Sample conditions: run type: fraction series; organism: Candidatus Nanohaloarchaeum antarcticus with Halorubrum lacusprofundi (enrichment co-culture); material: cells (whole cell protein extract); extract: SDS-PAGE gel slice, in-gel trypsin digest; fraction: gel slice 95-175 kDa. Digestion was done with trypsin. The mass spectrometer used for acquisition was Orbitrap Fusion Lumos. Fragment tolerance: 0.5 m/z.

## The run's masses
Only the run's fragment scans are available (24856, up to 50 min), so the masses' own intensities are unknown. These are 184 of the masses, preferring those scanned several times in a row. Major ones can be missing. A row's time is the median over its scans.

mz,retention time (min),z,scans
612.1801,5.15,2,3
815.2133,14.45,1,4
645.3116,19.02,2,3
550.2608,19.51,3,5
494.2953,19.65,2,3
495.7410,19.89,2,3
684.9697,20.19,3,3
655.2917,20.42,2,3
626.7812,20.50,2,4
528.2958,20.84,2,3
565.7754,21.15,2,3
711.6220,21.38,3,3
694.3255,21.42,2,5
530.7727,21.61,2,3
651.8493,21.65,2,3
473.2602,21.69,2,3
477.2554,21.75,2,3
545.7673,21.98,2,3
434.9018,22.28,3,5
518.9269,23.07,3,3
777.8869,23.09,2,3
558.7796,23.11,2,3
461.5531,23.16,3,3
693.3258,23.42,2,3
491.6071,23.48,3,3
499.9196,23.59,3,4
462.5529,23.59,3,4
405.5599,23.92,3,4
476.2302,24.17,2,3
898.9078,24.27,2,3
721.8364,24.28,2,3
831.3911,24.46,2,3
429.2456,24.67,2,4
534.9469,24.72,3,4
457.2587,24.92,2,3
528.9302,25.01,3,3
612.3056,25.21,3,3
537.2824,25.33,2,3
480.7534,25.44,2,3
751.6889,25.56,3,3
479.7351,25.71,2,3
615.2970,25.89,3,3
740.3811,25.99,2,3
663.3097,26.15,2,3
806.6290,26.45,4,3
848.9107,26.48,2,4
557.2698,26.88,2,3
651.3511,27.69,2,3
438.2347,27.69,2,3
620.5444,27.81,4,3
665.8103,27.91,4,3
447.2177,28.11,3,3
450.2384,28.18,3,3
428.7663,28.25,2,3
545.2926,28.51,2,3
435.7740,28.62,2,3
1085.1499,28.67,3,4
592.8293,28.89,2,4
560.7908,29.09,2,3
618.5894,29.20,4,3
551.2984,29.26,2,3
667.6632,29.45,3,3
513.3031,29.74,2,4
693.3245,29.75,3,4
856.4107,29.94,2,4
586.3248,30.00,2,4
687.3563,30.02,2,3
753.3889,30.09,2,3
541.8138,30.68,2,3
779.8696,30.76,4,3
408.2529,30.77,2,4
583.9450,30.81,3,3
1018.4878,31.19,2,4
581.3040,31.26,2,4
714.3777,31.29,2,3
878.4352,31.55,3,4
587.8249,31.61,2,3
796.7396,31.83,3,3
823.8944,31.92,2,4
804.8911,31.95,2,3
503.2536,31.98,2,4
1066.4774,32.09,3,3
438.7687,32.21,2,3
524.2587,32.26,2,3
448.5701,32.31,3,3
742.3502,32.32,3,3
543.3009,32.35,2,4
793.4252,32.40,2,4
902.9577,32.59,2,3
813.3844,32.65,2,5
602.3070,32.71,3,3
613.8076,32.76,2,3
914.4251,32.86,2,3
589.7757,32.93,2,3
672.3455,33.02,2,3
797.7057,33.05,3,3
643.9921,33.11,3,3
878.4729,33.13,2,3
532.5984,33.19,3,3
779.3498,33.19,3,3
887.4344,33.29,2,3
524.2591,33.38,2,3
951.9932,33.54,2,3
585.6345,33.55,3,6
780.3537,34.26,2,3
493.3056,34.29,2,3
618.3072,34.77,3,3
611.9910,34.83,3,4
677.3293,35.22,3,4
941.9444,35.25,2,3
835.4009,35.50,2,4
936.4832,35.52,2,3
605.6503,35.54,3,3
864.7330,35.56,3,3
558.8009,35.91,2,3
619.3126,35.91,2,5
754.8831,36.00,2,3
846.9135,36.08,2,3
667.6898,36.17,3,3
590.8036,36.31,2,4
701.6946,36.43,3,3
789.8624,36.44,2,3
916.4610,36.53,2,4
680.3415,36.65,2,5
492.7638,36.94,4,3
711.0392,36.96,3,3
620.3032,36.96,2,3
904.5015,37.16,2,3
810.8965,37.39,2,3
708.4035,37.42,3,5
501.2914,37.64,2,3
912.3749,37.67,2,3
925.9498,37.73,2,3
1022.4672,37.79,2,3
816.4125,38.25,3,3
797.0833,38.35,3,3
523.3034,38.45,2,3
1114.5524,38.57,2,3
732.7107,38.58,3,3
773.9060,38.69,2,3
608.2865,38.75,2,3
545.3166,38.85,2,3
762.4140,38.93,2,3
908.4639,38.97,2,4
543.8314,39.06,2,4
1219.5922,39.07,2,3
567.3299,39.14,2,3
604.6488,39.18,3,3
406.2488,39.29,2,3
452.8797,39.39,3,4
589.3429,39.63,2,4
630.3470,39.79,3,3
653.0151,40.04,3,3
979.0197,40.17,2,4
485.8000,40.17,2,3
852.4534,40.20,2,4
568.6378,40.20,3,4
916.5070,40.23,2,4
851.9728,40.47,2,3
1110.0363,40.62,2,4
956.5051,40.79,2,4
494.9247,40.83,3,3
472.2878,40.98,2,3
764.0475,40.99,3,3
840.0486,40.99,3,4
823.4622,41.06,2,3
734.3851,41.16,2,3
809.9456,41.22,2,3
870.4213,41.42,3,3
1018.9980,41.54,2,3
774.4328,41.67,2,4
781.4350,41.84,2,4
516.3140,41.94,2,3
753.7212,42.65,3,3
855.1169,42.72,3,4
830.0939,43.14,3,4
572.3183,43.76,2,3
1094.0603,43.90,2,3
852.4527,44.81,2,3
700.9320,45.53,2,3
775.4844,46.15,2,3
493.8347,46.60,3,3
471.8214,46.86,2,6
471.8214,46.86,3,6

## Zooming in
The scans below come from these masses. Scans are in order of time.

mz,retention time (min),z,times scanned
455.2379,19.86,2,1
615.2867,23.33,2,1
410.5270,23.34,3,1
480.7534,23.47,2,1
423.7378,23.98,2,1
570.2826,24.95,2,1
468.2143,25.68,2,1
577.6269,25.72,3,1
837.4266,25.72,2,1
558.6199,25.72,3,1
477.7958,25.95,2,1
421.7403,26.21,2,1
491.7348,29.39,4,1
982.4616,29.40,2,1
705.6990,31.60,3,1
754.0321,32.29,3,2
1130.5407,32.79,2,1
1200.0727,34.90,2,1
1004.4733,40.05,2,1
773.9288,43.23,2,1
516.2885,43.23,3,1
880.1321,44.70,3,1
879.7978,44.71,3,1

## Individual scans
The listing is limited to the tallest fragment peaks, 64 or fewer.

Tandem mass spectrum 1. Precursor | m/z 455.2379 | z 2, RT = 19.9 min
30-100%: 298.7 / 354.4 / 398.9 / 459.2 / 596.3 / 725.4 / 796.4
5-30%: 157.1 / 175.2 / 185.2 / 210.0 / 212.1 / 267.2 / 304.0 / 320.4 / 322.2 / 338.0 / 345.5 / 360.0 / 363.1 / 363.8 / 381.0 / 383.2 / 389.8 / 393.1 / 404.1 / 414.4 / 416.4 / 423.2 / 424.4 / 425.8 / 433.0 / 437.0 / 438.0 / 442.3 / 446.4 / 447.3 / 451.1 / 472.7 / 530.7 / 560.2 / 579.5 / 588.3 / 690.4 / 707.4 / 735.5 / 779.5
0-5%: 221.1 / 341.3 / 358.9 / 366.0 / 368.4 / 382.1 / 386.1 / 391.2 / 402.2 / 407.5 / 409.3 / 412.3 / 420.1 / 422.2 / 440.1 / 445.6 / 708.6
Annotated peaks:
175.2	y1 +R
322.2	y2 +F
459.2	y3 +H
596.3	y4 +H
298.7	y4^2+
725.4	y5 +E
363.1	y5^2+
796.4	y6 +A
398.9	y6^2+
185.2	b2 +LA
451.1	b4 +EH
588.3	b5 +H
442.3	y3-17
354.4	y5-18^2+
779.5	y6-17
389.8	y6-18^2+
423.2	a4
157.1	y1-18 or a2
707.4	y5-18 or a6
446.4	prec-18^2+
Hits:
1. LAEHHFR (99%)

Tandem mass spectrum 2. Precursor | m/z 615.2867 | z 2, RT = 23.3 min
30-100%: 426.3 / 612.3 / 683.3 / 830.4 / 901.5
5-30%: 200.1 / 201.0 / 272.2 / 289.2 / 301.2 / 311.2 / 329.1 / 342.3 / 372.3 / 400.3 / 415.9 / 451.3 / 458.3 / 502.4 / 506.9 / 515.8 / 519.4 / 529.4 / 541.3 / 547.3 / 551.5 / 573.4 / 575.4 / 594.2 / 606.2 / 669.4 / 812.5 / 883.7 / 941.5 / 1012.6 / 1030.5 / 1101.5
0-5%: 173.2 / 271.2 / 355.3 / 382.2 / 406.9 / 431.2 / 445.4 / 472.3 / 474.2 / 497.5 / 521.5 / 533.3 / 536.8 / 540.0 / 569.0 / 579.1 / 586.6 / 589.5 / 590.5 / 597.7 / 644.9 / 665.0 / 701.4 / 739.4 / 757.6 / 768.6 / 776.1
Annotated peaks:
289.2	y3 +GGR
426.3	y4 +H
541.3	y5 +D
612.3	y6 +A
683.3	y7 +A
342.3	y7^2+
830.4	y8 +F
415.9	y8^2+
901.5	y9 +A
451.3	y9^2+
1030.5	y10 +E
515.8	y10^2+
1101.5	y11 +A
551.5	y11^2+
200.1	b3 +GAA
329.1	b4 +E
400.3	b5 +A
547.3	b6 +F
941.5	b10
271.2	y3-18
272.2	y3-17
506.9	y10-18^2+
311.2	b4-18
382.2	b5-18
301.2	a4
372.3	a5
606.2	prec-18^2+
Hits:
1. GAAEAFAADHGGR (99%)

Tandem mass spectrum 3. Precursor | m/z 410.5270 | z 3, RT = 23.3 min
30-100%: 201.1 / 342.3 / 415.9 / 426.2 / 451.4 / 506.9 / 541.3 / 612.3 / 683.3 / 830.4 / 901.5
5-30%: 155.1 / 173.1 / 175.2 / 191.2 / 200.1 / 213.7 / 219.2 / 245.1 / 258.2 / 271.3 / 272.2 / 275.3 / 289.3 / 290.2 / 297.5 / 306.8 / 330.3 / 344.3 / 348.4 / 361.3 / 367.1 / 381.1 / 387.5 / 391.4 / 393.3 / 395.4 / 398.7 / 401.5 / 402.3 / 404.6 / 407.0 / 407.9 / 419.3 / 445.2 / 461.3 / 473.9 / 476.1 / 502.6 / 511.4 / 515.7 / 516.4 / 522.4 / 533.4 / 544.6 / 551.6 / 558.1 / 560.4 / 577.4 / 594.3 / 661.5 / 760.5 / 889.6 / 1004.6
Same neutral mass as scan 2, at another charge and at about the same time. The peaks in common include scan 2's y7, y7^2+, y8, y8^2+, y9, y9^2+, y10^2+ and y11^2+.
Annotated peaks:
175.2	y1 +R
289.3	y3 +GG
426.2	y4 +H
213.7	y4^2+
541.3	y5 +D
612.3	y6 +A
306.8	y6^2+
683.3	y7 +A
342.3	y7^2+
830.4	y8 +F
415.9	y8^2+
901.5	y9 +A
451.4	y9^2+
515.7	y10^2+ +E
344.3	y10^3+
551.6	y11^2+ +A
200.1	b3 +GAA
272.2	y3-17
594.3	y6-18
506.9	y10-18^2+
404.6	prec-18^3+
Hits:
1. GAAEAFAADHGGR (99%)

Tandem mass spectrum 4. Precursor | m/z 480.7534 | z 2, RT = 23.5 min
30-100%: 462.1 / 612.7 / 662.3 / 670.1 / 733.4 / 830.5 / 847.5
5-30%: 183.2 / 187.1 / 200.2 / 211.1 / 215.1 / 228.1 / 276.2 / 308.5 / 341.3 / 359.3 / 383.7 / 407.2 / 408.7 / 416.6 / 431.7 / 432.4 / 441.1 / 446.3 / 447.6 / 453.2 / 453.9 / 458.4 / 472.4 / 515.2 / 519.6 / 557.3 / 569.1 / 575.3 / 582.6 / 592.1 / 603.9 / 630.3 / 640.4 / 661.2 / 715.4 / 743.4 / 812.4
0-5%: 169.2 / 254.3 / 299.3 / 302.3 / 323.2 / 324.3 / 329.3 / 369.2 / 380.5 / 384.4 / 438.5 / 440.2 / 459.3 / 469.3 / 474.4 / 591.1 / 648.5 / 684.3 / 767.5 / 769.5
Annotated peaks:
276.2	y2 +EK
446.3	y4 +GL
575.3	y5 +E
662.3	y6 +S
733.4	y7 +A
847.5	y8 +N
228.1	b2 +LN
515.2	b5 +ASE
557.3	y5-18
715.4	y7-18
211.1	b2-17
369.2	b4-17
200.2	a2
Hits:
1. LNASEGLEK (99%)

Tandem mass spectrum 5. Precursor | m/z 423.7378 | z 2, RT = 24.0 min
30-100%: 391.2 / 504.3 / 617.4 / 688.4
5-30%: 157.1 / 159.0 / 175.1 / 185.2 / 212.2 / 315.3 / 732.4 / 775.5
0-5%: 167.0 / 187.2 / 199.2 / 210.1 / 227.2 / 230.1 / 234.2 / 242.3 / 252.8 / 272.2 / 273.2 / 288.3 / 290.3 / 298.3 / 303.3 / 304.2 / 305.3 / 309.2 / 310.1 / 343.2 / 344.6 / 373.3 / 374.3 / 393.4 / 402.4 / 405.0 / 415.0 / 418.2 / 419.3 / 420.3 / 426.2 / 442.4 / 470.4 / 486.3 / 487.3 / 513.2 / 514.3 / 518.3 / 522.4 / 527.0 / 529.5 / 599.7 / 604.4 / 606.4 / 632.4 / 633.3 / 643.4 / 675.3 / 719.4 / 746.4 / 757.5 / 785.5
Annotated peaks:
175.1	y1 +R
290.3	y2 +D
391.2	y3 +T
504.3	y4 +I
617.4	y5 +I
309.2	y5^2+
688.4	y6 +A
775.5	y7 +S
159.0	b2 +AS
230.1	b3 +A
343.2	b4 +I
157.1	y1-18
273.2	y2-17
374.3	y3-17
486.3	y4-18
757.5	y7-18
212.2	b3-18
315.3	a4
Hits:
1. ASAIITDR (99%)

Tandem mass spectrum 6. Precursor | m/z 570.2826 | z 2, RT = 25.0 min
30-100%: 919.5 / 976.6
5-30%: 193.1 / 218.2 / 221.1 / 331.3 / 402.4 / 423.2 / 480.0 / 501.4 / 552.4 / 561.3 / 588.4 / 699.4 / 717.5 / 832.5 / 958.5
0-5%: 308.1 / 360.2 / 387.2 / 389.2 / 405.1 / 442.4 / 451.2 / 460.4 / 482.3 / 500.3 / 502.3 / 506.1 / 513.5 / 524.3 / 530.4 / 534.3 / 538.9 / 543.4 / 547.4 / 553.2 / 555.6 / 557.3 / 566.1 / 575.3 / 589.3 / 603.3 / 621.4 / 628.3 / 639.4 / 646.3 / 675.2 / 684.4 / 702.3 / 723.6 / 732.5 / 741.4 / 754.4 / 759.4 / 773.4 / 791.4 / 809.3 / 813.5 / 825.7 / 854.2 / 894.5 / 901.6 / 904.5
Annotated peaks:
218.2	y2 +AK
331.3	y3 +I
402.4	y4 +A
501.4	y5 +V
588.4	y6 +S
717.5	y7 +E
832.5	y8 +D
919.5	y9 +S
976.6	y10 +G
221.1	b2 +YG
308.1	b3 +S
423.2	b4 +D
552.4	b5 +E
639.4	b6 +S
809.3	b8 +VA
699.4	y7-18
901.6	y9-18
958.5	y10-18
405.1	b4-18
534.3	b5-18
791.4	b8-18
904.5	b9-18
193.1	a2
561.3	prec-18^2+
502.3	y5 iso1
553.2	b5 iso1
589.3	y6 iso1
Hits:
1. YGSDESVAIAK (99%)

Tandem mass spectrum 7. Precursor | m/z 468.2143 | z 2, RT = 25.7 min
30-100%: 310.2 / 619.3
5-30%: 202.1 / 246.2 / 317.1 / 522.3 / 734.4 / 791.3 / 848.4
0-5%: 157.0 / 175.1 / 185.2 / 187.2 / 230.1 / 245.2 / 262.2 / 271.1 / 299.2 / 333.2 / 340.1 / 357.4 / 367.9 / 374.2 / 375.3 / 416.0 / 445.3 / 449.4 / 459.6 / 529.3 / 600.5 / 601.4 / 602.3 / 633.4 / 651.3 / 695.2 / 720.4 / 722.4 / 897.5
Annotated peaks:
246.2	y2 +AR
375.3	y3 +E
522.3	y4 +F
619.3	y5 +P
310.2	y5^2+
734.4	y6 +D
791.3	y7 +G
848.4	y8 +G
202.1	b3 +SGG
317.1	b4 +D
601.4	y5-18
Hits:
1. SGGDPFEAR (99%)

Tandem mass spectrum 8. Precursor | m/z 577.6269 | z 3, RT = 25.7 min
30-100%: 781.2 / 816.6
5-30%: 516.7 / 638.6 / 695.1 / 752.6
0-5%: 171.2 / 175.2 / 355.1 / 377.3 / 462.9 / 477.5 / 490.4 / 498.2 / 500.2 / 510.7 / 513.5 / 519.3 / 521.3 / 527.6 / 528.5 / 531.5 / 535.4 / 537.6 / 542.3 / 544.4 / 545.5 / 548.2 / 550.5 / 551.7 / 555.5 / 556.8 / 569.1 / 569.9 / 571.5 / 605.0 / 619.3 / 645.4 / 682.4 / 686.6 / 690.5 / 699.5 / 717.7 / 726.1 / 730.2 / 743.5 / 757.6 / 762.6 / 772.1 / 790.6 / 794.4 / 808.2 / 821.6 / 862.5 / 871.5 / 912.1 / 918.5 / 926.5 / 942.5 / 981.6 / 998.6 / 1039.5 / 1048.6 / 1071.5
Annotated peaks:
490.4	y4
690.5	y6 +AE
638.6	y11^2+
695.1	y12^2+ +I
752.6	y13^2+ +D
781.2	y14^2+ +G
816.6	y15^2+ +A
171.2	b2 +VA
516.7	y9-17^2+
772.1	y14-18^2+
Hits:
1. VAGDIARGED[+57.0215]AELTTR (40%)
2. VAGDIARGE[+57.0215]DAELTTR (30%)
Same sequence; the site is what is uncertain.

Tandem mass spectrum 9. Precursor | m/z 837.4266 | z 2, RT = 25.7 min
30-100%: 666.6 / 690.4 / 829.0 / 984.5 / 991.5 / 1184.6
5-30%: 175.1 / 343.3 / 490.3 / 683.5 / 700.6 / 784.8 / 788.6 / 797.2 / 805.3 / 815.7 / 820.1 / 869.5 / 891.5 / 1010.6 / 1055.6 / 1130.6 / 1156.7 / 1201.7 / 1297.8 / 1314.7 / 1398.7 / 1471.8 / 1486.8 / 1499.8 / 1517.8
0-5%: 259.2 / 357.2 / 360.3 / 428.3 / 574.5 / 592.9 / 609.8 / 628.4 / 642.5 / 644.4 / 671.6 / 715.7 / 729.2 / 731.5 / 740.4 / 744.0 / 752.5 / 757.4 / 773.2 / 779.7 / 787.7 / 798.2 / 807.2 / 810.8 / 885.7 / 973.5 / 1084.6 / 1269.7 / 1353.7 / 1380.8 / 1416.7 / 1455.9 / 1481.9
Annotated peaks:
175.1	y1 +R
490.3	y4 +LTT
690.4	y6 +AE
805.3	y7 +D
991.5	y9 +GE
574.5	y10^2+ +R
609.8	y11^2+ +A
666.6	y12^2+ +I
752.5	y14^2+ +GD
343.3	b4
683.5	b7 +IAR
740.4	b8 +G
869.5	b9 +E
984.5	b10 +D
1055.6	b11 +A
1184.6	b12 +E
1297.8	b13 +L
1398.7	b14 +T
1499.8	b15 +T
259.2	y2-17
360.3	y3-17
973.5	y9-18
1130.6	y10-17
1201.7	y11-17
1314.7	y12-17
1486.8	y14-17
1380.8	b14-18
1481.9	b15-18
428.3	a5
1156.7	a12
1269.7	a13
1471.8	a15
Hits:
1. VAGDIARGEDAELTTR (99%)

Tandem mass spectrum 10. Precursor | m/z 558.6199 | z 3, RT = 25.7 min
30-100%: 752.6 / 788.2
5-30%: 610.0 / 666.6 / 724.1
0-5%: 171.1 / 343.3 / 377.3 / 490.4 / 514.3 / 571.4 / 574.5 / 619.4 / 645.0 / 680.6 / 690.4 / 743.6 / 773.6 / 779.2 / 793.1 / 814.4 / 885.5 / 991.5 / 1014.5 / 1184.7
The same neutral mass as scan 9, at another charge and at about the same time. Shared peaks include scan 9's b4, b12, y4, y6, y9, y11^2+, y12^2+ and y14^2+.
Annotated peaks:
377.3	y3 +TTR
490.4	y4 +L
619.4	y5 +E
690.4	y6 +A
991.5	y9 +GED
610.0	y11^2+ +AR
666.6	y12^2+ +I
724.1	y13^2+ +D
752.6	y14^2+ +G
788.2	y15^2+ +A
171.1	b2 +VA
343.3	b4 +GD
1184.7	b12
743.6	y14-18^2+
Hits:
1. VAGDIARGEDAELTTR (99%)

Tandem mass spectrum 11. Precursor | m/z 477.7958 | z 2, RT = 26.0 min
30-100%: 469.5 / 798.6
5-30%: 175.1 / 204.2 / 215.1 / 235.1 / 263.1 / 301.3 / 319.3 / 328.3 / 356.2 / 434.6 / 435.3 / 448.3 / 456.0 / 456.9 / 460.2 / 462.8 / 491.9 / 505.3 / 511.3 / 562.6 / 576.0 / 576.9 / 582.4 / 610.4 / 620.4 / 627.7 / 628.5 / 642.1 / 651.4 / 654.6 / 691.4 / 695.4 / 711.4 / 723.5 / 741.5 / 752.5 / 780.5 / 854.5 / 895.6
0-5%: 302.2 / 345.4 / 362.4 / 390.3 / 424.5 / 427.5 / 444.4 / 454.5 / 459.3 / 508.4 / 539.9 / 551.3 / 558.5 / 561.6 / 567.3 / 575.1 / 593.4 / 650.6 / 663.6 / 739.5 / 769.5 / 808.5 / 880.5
Annotated peaks:
175.1	y1 +R
345.4	y3 +LG
444.4	y4 +V
654.6	y6 +PL
741.5	y7 +S
798.6	y8 +G
301.3	b3 +RGS
511.3	b5 +PL
610.4	b6 +V
723.5	b7 +L
780.5	b8 +G
215.1	y2-17
593.4	b6-17
582.4	a6
695.4	a7
752.5	a8
Hits:
1. RGSPLVLGR (99%)

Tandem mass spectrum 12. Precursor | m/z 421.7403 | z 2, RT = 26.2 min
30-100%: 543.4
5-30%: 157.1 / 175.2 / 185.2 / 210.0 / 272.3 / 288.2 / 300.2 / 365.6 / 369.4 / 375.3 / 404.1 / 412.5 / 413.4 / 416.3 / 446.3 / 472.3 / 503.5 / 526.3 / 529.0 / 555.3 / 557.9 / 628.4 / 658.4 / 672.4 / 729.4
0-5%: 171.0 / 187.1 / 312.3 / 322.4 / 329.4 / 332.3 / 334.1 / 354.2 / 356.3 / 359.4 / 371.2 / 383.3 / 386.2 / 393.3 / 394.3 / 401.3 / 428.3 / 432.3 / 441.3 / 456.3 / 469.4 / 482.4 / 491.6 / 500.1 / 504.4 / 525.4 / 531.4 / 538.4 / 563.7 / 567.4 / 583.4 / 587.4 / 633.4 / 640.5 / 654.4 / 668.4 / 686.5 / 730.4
Annotated peaks:
175.2	y1 +R
288.2	y2 +L
359.4	y3 +A
446.3	y4 +S
543.4	y5 +P
672.4	y6 +E
300.2	b3 +GIE
555.3	b6 +PSA
668.4	b7 +L
157.1	y1-18
428.3	y4-18
525.4	y5-18
526.3	y5-17
654.4	y6-18
272.3	y5^2+ or a3
Hits:
1. GIEPSALR (70%)
2. LADPASLR (20%)
Different peptides fit this precursor.

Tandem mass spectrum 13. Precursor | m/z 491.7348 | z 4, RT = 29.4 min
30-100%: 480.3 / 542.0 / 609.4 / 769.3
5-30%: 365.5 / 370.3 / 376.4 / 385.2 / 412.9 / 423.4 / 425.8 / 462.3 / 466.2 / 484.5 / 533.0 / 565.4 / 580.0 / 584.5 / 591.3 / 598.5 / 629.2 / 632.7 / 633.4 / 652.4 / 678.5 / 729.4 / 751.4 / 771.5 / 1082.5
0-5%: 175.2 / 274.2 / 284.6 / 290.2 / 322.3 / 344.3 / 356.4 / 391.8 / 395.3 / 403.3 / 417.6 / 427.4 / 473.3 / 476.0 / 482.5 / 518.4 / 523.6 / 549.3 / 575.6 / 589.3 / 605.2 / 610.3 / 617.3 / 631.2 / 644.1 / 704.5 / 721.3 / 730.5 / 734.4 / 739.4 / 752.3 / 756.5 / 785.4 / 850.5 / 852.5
Annotated peaks:
175.2	y1 +R
322.3	y2 +F
423.4	y3 +T
480.3	y4 +G
609.4	y5 +E
769.3	y6 +C[+57.0215]
385.2	y6^2+
785.4	y14^2+
395.3	b3 +HKE
466.2	b4 +A
565.4	b5 +V
652.4	b6 +S
739.4	b7 +S
852.5	b8 +L
484.5	b9^2+ +D
1082.5	b10 +D
542.0	b10^2+
598.5	b11^2+ +L
678.5	b12^2+ +C[+57.0215]
771.5	b14^2+ +EG
462.3	y4-18
591.3	y5-18
751.4	y6-18
721.3	b7-18
533.0	b10-18^2+
610.3	y5 iso1
Hits:
1. HKEAVSSLDDLC[+57.0215]EGTFR (99%)

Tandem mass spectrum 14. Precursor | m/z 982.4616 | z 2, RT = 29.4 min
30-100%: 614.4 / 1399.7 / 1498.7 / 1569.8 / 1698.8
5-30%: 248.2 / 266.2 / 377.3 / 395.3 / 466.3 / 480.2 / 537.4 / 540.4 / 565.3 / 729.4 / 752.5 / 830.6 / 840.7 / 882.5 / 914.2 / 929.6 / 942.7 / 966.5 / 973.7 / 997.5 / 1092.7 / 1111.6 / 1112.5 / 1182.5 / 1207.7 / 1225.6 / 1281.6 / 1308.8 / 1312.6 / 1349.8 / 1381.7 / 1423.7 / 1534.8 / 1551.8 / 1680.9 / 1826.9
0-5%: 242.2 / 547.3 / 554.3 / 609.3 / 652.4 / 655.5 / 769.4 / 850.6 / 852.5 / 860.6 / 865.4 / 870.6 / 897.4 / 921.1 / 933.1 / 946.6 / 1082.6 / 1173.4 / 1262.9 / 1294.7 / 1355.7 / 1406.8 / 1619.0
The same neutral mass as scan 13, in a different charge state and at about the same time. Recurring here: scan 13's b4, b5, b6, b8, b10, y4, y5 and y6.
Annotated peaks:
480.2	y4
609.3	y5 +E
769.4	y6 +C[+57.0215]
882.5	y7 +L
997.5	y8 +D
1112.5	y9 +D
1225.6	y10 +L
1312.6	y11 +S
1399.7	y12 +S
1498.7	y13 +V
1569.8	y14 +A
1698.8	y15 +E
1826.9	y16 +K
914.2	y16^2+
266.2	b2 +HK
395.3	b3 +E
466.3	b4 +A
565.3	b5 +V
652.4	b6 +S
852.5	b8 +SL
1082.6	b10 +DD
1355.7	b12 +LC[+57.0215]
865.4	y7-17
1207.7	y10-18
1294.7	y11-18
1381.7	y12-18
1551.8	y14-18
1680.9	y15-18
248.2	b2-18
377.3	b3-18
547.3	b5-18
537.4	a5
973.7	prec-18^2+
Hits:
1. HKEAVSSLDDLC[+57.0215]EGTFR (99%)

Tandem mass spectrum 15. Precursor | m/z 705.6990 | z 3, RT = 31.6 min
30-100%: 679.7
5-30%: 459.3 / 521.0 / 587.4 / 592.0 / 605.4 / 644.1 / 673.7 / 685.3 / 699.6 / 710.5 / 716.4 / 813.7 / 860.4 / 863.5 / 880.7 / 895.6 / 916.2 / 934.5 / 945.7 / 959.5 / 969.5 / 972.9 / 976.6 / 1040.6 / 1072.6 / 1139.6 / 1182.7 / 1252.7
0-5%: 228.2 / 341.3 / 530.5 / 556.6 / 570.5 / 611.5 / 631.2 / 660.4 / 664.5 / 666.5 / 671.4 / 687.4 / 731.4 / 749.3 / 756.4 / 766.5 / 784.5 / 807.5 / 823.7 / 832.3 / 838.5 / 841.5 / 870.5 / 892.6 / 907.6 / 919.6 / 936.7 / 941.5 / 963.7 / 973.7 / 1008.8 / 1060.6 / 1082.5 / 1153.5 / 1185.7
Annotated peaks:
459.3	y5
587.4	y7 +GA
716.4	y8 +E
863.5	y9 +F
976.6	y10 +L
766.5	y15^2+
880.7	y17^2+ +LD
916.2	y18^2+ +A
972.9	y19^2+ +N
1008.8	y20^2+ +A
1040.6	b10
521.0	b10^2+
1139.6	b11 +V
1252.7	b12 +L
959.5	y10-17
679.7	y14-18^2+ or y14-17^2+
Hits:
1. VANALDRGQDVLFEGAPGTGK (99%)

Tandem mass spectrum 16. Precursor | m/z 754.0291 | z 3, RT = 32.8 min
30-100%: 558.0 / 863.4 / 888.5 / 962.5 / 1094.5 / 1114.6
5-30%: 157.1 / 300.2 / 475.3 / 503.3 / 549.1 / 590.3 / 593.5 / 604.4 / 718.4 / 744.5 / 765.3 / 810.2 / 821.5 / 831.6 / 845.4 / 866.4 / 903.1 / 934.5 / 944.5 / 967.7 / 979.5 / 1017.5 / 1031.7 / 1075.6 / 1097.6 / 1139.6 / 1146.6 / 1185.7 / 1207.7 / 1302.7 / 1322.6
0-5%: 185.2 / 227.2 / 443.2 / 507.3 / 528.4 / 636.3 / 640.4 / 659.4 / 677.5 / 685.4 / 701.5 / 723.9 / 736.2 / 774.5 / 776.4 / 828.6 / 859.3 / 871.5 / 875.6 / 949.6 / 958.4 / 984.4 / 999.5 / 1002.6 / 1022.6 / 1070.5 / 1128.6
Annotated peaks:
475.3	y4
604.4	y5 +E
718.4	y6 +N
831.6	y7 +L
888.5	y8 +G
1017.5	y9 +E
1114.6	y10 +P
558.0	y10^2+
1185.7	y11 +A
593.5	y11^2+
185.2	b2 +SP
443.2	b4 +EE
590.3	b5 +F
677.5	b6 +S
863.4	b8 +GE
962.5	b9 +V
1075.6	b10 +I
1146.6	b11 +A
979.5	b19^2+
871.5	y8-17
999.5	y9-18
1097.6	y10-17
659.4	b6-18
845.4	b8-18
1128.6	b11-18
934.5	a9
Hits:
1. SPEEFSGEVIAPEGLNETAQR (99%)

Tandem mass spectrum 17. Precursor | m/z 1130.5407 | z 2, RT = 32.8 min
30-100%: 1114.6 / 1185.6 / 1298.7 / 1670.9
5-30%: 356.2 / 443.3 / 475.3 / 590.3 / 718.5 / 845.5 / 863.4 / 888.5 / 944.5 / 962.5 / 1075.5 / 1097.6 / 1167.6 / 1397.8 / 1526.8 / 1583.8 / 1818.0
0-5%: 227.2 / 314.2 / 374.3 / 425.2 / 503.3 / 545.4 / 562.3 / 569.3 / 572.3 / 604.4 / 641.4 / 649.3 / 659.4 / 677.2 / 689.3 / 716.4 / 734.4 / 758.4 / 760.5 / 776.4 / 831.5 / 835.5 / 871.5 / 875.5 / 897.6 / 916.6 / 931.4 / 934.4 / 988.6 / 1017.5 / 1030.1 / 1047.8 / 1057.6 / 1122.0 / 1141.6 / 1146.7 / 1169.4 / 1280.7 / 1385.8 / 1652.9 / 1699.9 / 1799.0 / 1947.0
The same neutral mass as scan 16, in a different charge state and at about the same time. Shared peaks include that scan's y4, y5, y6, y7, y8, y9, y10 and y11.
Annotated peaks:
374.3	y3 +AQR
475.3	y4 +T
604.4	y5 +E
718.5	y6 +N
831.5	y7 +L
888.5	y8 +G
1017.5	y9 +E
1114.6	y10 +P
1185.6	y11 +A
1298.7	y12 +I
1397.8	y13 +V
1526.8	y14 +E
1583.8	y15 +G
1670.9	y16 +S
1818.0	y17 +F
1947.0	y18 +E
314.2	b3 +SPE
443.3	b4 +E
590.3	b5 +F
677.2	b6 +S
734.4	b7 +G
863.4	b8 +E
962.5	b9 +V
1075.5	b10 +I
1146.7	b11 +A
356.2	y3-18
871.5	y8-17
1097.6	y10-17
1167.6	y11-18
1280.7	y12-18
1652.9	y16-18
425.2	b4-18
572.3	b5-18
659.4	b6-18
716.4	b7-18
845.5	b8-18
944.5	b9-18
1057.6	b10-18
562.3	a5
649.3	a6
835.5	a8
934.4	a9
Hits:
1. SPEEFSGEVIAPEGLNETAQR (99%)

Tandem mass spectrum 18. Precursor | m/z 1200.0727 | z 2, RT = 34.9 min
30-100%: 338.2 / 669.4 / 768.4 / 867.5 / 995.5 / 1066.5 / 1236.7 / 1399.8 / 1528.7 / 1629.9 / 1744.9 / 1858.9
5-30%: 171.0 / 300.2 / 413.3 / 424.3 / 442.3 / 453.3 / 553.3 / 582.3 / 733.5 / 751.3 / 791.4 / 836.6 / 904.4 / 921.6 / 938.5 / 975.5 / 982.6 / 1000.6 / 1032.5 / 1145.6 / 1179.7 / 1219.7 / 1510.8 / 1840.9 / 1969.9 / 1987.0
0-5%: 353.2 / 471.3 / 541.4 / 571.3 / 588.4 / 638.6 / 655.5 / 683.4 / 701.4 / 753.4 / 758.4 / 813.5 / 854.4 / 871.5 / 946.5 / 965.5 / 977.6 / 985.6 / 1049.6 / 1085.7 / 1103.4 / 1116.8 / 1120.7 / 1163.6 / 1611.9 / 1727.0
Annotated peaks:
338.2	y2 +YR
453.3	y3 +D
582.3	y4 +E
669.4	y5 +S
768.4	y6 +V
867.5	y7 +V
938.5	y8 +A
995.5	y9 +G
1066.5	y10 +A
1179.7	y11 +L
1236.7	y12 +G
1399.8	y13 +Y
1528.7	y14 +E
1629.9	y15 +T
1744.9	y16 +D
1858.9	y17 +N
1987.0	y18 +Q
171.0	b2 +AV
300.2	b3 +E
413.3	b4 +I
541.4	b5 +Q
655.5	b6 +N
871.5	b8 +DT
1000.6	b9 +E
1163.6	b10 +Y
751.3	y6-17
977.6	y9-18
1049.6	y10-17
1219.7	y12-17
1510.8	y14-18
1611.9	y15-18
1727.0	y16-18
1840.9	y17-18
1969.9	y18-17
753.4	b7-17
854.4	b8-17
982.6	b9-18
1145.6	b10-18
Hits:
1. AVEIQNDTEYGLAGAVVSEDYR (99%)

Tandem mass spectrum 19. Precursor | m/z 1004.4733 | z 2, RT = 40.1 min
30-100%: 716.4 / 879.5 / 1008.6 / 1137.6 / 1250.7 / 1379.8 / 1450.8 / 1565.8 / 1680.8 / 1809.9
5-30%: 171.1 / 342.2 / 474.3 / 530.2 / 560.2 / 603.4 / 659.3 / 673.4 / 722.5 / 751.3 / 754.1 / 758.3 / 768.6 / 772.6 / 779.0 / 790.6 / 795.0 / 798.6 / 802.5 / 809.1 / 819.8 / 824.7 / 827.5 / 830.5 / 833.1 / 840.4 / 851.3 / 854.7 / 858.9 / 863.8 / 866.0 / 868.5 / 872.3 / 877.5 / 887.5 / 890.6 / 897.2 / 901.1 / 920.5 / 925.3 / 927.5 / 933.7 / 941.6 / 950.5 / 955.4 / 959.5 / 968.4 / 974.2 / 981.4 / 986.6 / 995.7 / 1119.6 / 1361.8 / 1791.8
Annotated peaks:
474.3	y4
603.4	y5 +E
716.4	y6 +I
879.5	y7 +Y
1008.6	y8 +E
1137.6	y9 +E
1250.7	y10 +L
1379.8	y11 +E
1450.8	y12 +A
1565.8	y13 +D
1680.8	y14 +D
1809.9	y15 +E
758.3	b7
1119.6	y9-18
1361.8	y11-18
1791.8	y15-18
171.1	a2
530.2	a5
995.7	prec-18^2+
Hits:
1. VVEDDAELEEYIEEAVR (99%)

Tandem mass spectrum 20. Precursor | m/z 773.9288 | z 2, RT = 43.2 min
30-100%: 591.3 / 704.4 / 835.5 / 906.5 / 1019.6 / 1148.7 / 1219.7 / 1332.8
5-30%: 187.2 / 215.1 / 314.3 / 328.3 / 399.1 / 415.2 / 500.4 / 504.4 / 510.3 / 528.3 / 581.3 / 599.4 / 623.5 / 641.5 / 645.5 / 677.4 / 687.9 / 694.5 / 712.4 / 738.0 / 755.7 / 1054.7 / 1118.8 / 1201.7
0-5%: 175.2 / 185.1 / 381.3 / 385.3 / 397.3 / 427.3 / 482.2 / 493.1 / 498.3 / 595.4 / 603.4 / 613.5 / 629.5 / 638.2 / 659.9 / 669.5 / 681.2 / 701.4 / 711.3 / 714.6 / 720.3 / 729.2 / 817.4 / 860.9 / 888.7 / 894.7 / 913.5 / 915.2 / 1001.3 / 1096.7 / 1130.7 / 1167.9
Annotated peaks:
175.2	y1 +R
504.4	y4 +SIE
591.3	y5 +S
704.4	y6 +L
835.5	y7 +M
906.5	y8 +A
1019.6	y9 +L
1148.7	y10 +E
1219.7	y11 +A
1332.8	y12 +I
215.1	b2 +TL
328.3	b3 +I
528.3	b5 +AE
641.5	b6 +L
712.4	b7 +A
817.4	y7-18
1201.7	y11-18
381.3	b4-18
510.3	b5-18
623.5	b6-18
694.5	b7-18
187.2	a2
500.4	a5
613.5	a6
399.1	b4 or y3-18
Hits:
1. TLIAELAMLSSIER (99%)

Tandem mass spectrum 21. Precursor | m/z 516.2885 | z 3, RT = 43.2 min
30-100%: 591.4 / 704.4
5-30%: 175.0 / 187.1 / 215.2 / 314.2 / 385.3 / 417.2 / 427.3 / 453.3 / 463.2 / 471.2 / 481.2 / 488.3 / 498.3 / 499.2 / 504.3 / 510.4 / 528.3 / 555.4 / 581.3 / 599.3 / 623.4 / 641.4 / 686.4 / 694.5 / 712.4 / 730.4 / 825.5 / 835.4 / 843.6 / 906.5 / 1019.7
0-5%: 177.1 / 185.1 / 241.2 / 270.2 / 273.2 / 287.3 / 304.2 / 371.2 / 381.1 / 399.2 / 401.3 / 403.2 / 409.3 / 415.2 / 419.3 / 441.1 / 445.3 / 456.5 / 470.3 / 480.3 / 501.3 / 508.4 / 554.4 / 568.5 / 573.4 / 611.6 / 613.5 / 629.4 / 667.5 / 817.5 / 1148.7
The same neutral mass as scan 20, in a different charge state and at about the same time. Shared peaks include that scan's b7, y4, y5, y6, y7, y8, y9 and y10.
Annotated peaks:
304.2	y2 +ER
417.2	y3 +I
504.3	y4 +S
591.4	y5 +S
704.4	y6 +L
835.4	y7 +M
906.5	y8 +A
1019.7	y9 +L
1148.7	y10 +E
215.2	b2 +TL
528.3	b5 +IAE
641.4	b6 +L
712.4	b7 +A
843.6	b8 +M
573.4	y5-18
686.4	y6-18
817.5	y7-18
623.4	b6-18
694.5	b7-18
825.5	b8-18
187.1	a2
Hits:
1. TLIAELAMLSSIER (99%)

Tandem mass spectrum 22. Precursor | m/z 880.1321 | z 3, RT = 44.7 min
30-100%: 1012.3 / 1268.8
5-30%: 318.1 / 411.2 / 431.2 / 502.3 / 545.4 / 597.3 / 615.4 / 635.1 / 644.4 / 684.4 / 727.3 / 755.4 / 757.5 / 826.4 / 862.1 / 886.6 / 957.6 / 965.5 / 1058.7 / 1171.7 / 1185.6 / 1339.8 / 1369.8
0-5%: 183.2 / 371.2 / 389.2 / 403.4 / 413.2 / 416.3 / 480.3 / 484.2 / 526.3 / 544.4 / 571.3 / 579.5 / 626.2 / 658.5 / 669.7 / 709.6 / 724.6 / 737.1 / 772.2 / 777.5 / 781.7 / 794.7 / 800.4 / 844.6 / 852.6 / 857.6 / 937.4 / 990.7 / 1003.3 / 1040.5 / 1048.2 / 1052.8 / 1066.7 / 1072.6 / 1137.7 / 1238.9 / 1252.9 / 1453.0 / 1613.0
Annotated peaks:
416.3	y4
545.4	y5 +E
644.4	y6 +V
757.5	y7 +L
886.6	y8 +E
957.6	y9 +A
1058.7	y10 +T
1171.7	y11 +I
635.1	y12^2+ +P
1339.8	y13 +A
1453.0	y14 +L
1613.0	y15 +C[+57.0215]
1012.3	y19^2+
318.1	b3 +TTD
431.2	b4 +I
544.4	b5 +L
615.4	b6 +A
1185.6	b11
1369.8	b13 +LA
413.2	b4-18
526.3	b5-18
597.3	b6-18
1268.8	y12 or y24^2+
Hits:
1. TTDILAPPTDC[+57.0215]LAPITAELVEAGLR via the M+1 peak (99%)

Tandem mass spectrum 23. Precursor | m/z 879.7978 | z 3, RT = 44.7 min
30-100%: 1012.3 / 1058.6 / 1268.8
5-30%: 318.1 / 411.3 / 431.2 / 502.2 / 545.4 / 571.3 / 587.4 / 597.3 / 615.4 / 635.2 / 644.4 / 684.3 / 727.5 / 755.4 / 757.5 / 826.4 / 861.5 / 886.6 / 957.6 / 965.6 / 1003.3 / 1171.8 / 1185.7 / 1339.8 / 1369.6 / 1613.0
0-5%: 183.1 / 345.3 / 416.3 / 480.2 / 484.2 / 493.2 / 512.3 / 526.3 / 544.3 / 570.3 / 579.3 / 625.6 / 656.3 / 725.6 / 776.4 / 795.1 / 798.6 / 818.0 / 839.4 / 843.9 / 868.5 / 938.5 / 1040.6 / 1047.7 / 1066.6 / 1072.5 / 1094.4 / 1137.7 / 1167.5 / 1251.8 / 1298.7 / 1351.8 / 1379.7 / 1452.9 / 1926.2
Annotated peaks:
345.3	y3 +GLR
416.3	y4 +A
545.4	y5 +E
644.4	y6 +V
757.5	y7 +L
886.6	y8 +E
957.6	y9 +A
1058.6	y10 +T
1171.8	y11 +I
635.2	y12^2+ +P
1339.8	y13 +A
1452.9	y14 +L
1613.0	y15 +C[+57.0215]
1926.2	y18 +PTD
1012.3	y19^2+ +P
318.1	b3 +TTD
431.2	b4 +I
544.3	b5 +L
615.4	b6 +A
1185.7	b11
1298.7	b12 +L
1369.6	b13 +A
1040.6	y10-18
1251.8	y12-17
1003.3	y19-18^2+
526.3	b5-18
597.3	b6-18
1167.5	b11-18
1351.8	b13-18
587.4	a6
1268.8	y12 or y24^2+
Hits:
1. TTDILAPPTDC[+57.0215]LAPITAELVEAGLR (99%)

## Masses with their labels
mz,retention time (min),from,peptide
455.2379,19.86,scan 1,LAEHHFR
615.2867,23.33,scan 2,GAAEAFAADHGGR
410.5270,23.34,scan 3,GAAEAFAADHGGR
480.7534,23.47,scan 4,LNASEGLEK
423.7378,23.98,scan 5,ASAIITDR
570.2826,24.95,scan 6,YGSDESVAIAK
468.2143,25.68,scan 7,SGGDPFEAR
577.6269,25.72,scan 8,VAGDIARGED[+57.0215]AELTTR (only a guess)
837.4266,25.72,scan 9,VAGDIARGEDAELTTR
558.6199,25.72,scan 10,VAGDIARGEDAELTTR
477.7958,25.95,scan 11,RGSPLVLGR
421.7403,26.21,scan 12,GIEPSALR (uncertain)
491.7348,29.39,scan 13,HKEAVSSLDDLC[+57.0215]EGTFR
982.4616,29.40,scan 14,HKEAVSSLDDLC[+57.0215]EGTFR
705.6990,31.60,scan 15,VANALDRGQDVLFEGAPGTGK
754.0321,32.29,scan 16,SPEEFSGEVIAPEGLNETAQR
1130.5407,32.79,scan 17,SPEEFSGEVIAPEGLNETAQR
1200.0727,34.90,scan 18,AVEIQNDTEYGLAGAVVSEDYR
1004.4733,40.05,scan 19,VVEDDAELEEYIEEAVR
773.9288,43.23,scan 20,TLIAELAMLSSIER
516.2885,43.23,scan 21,TLIAELAMLSSIER
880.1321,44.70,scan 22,TTDILAPPTDC[+57.0215]LAPITAELVEAGLR via the M+1 peak
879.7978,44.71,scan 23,TTDILAPPTDC[+57.0215]LAPITAELVEAGLR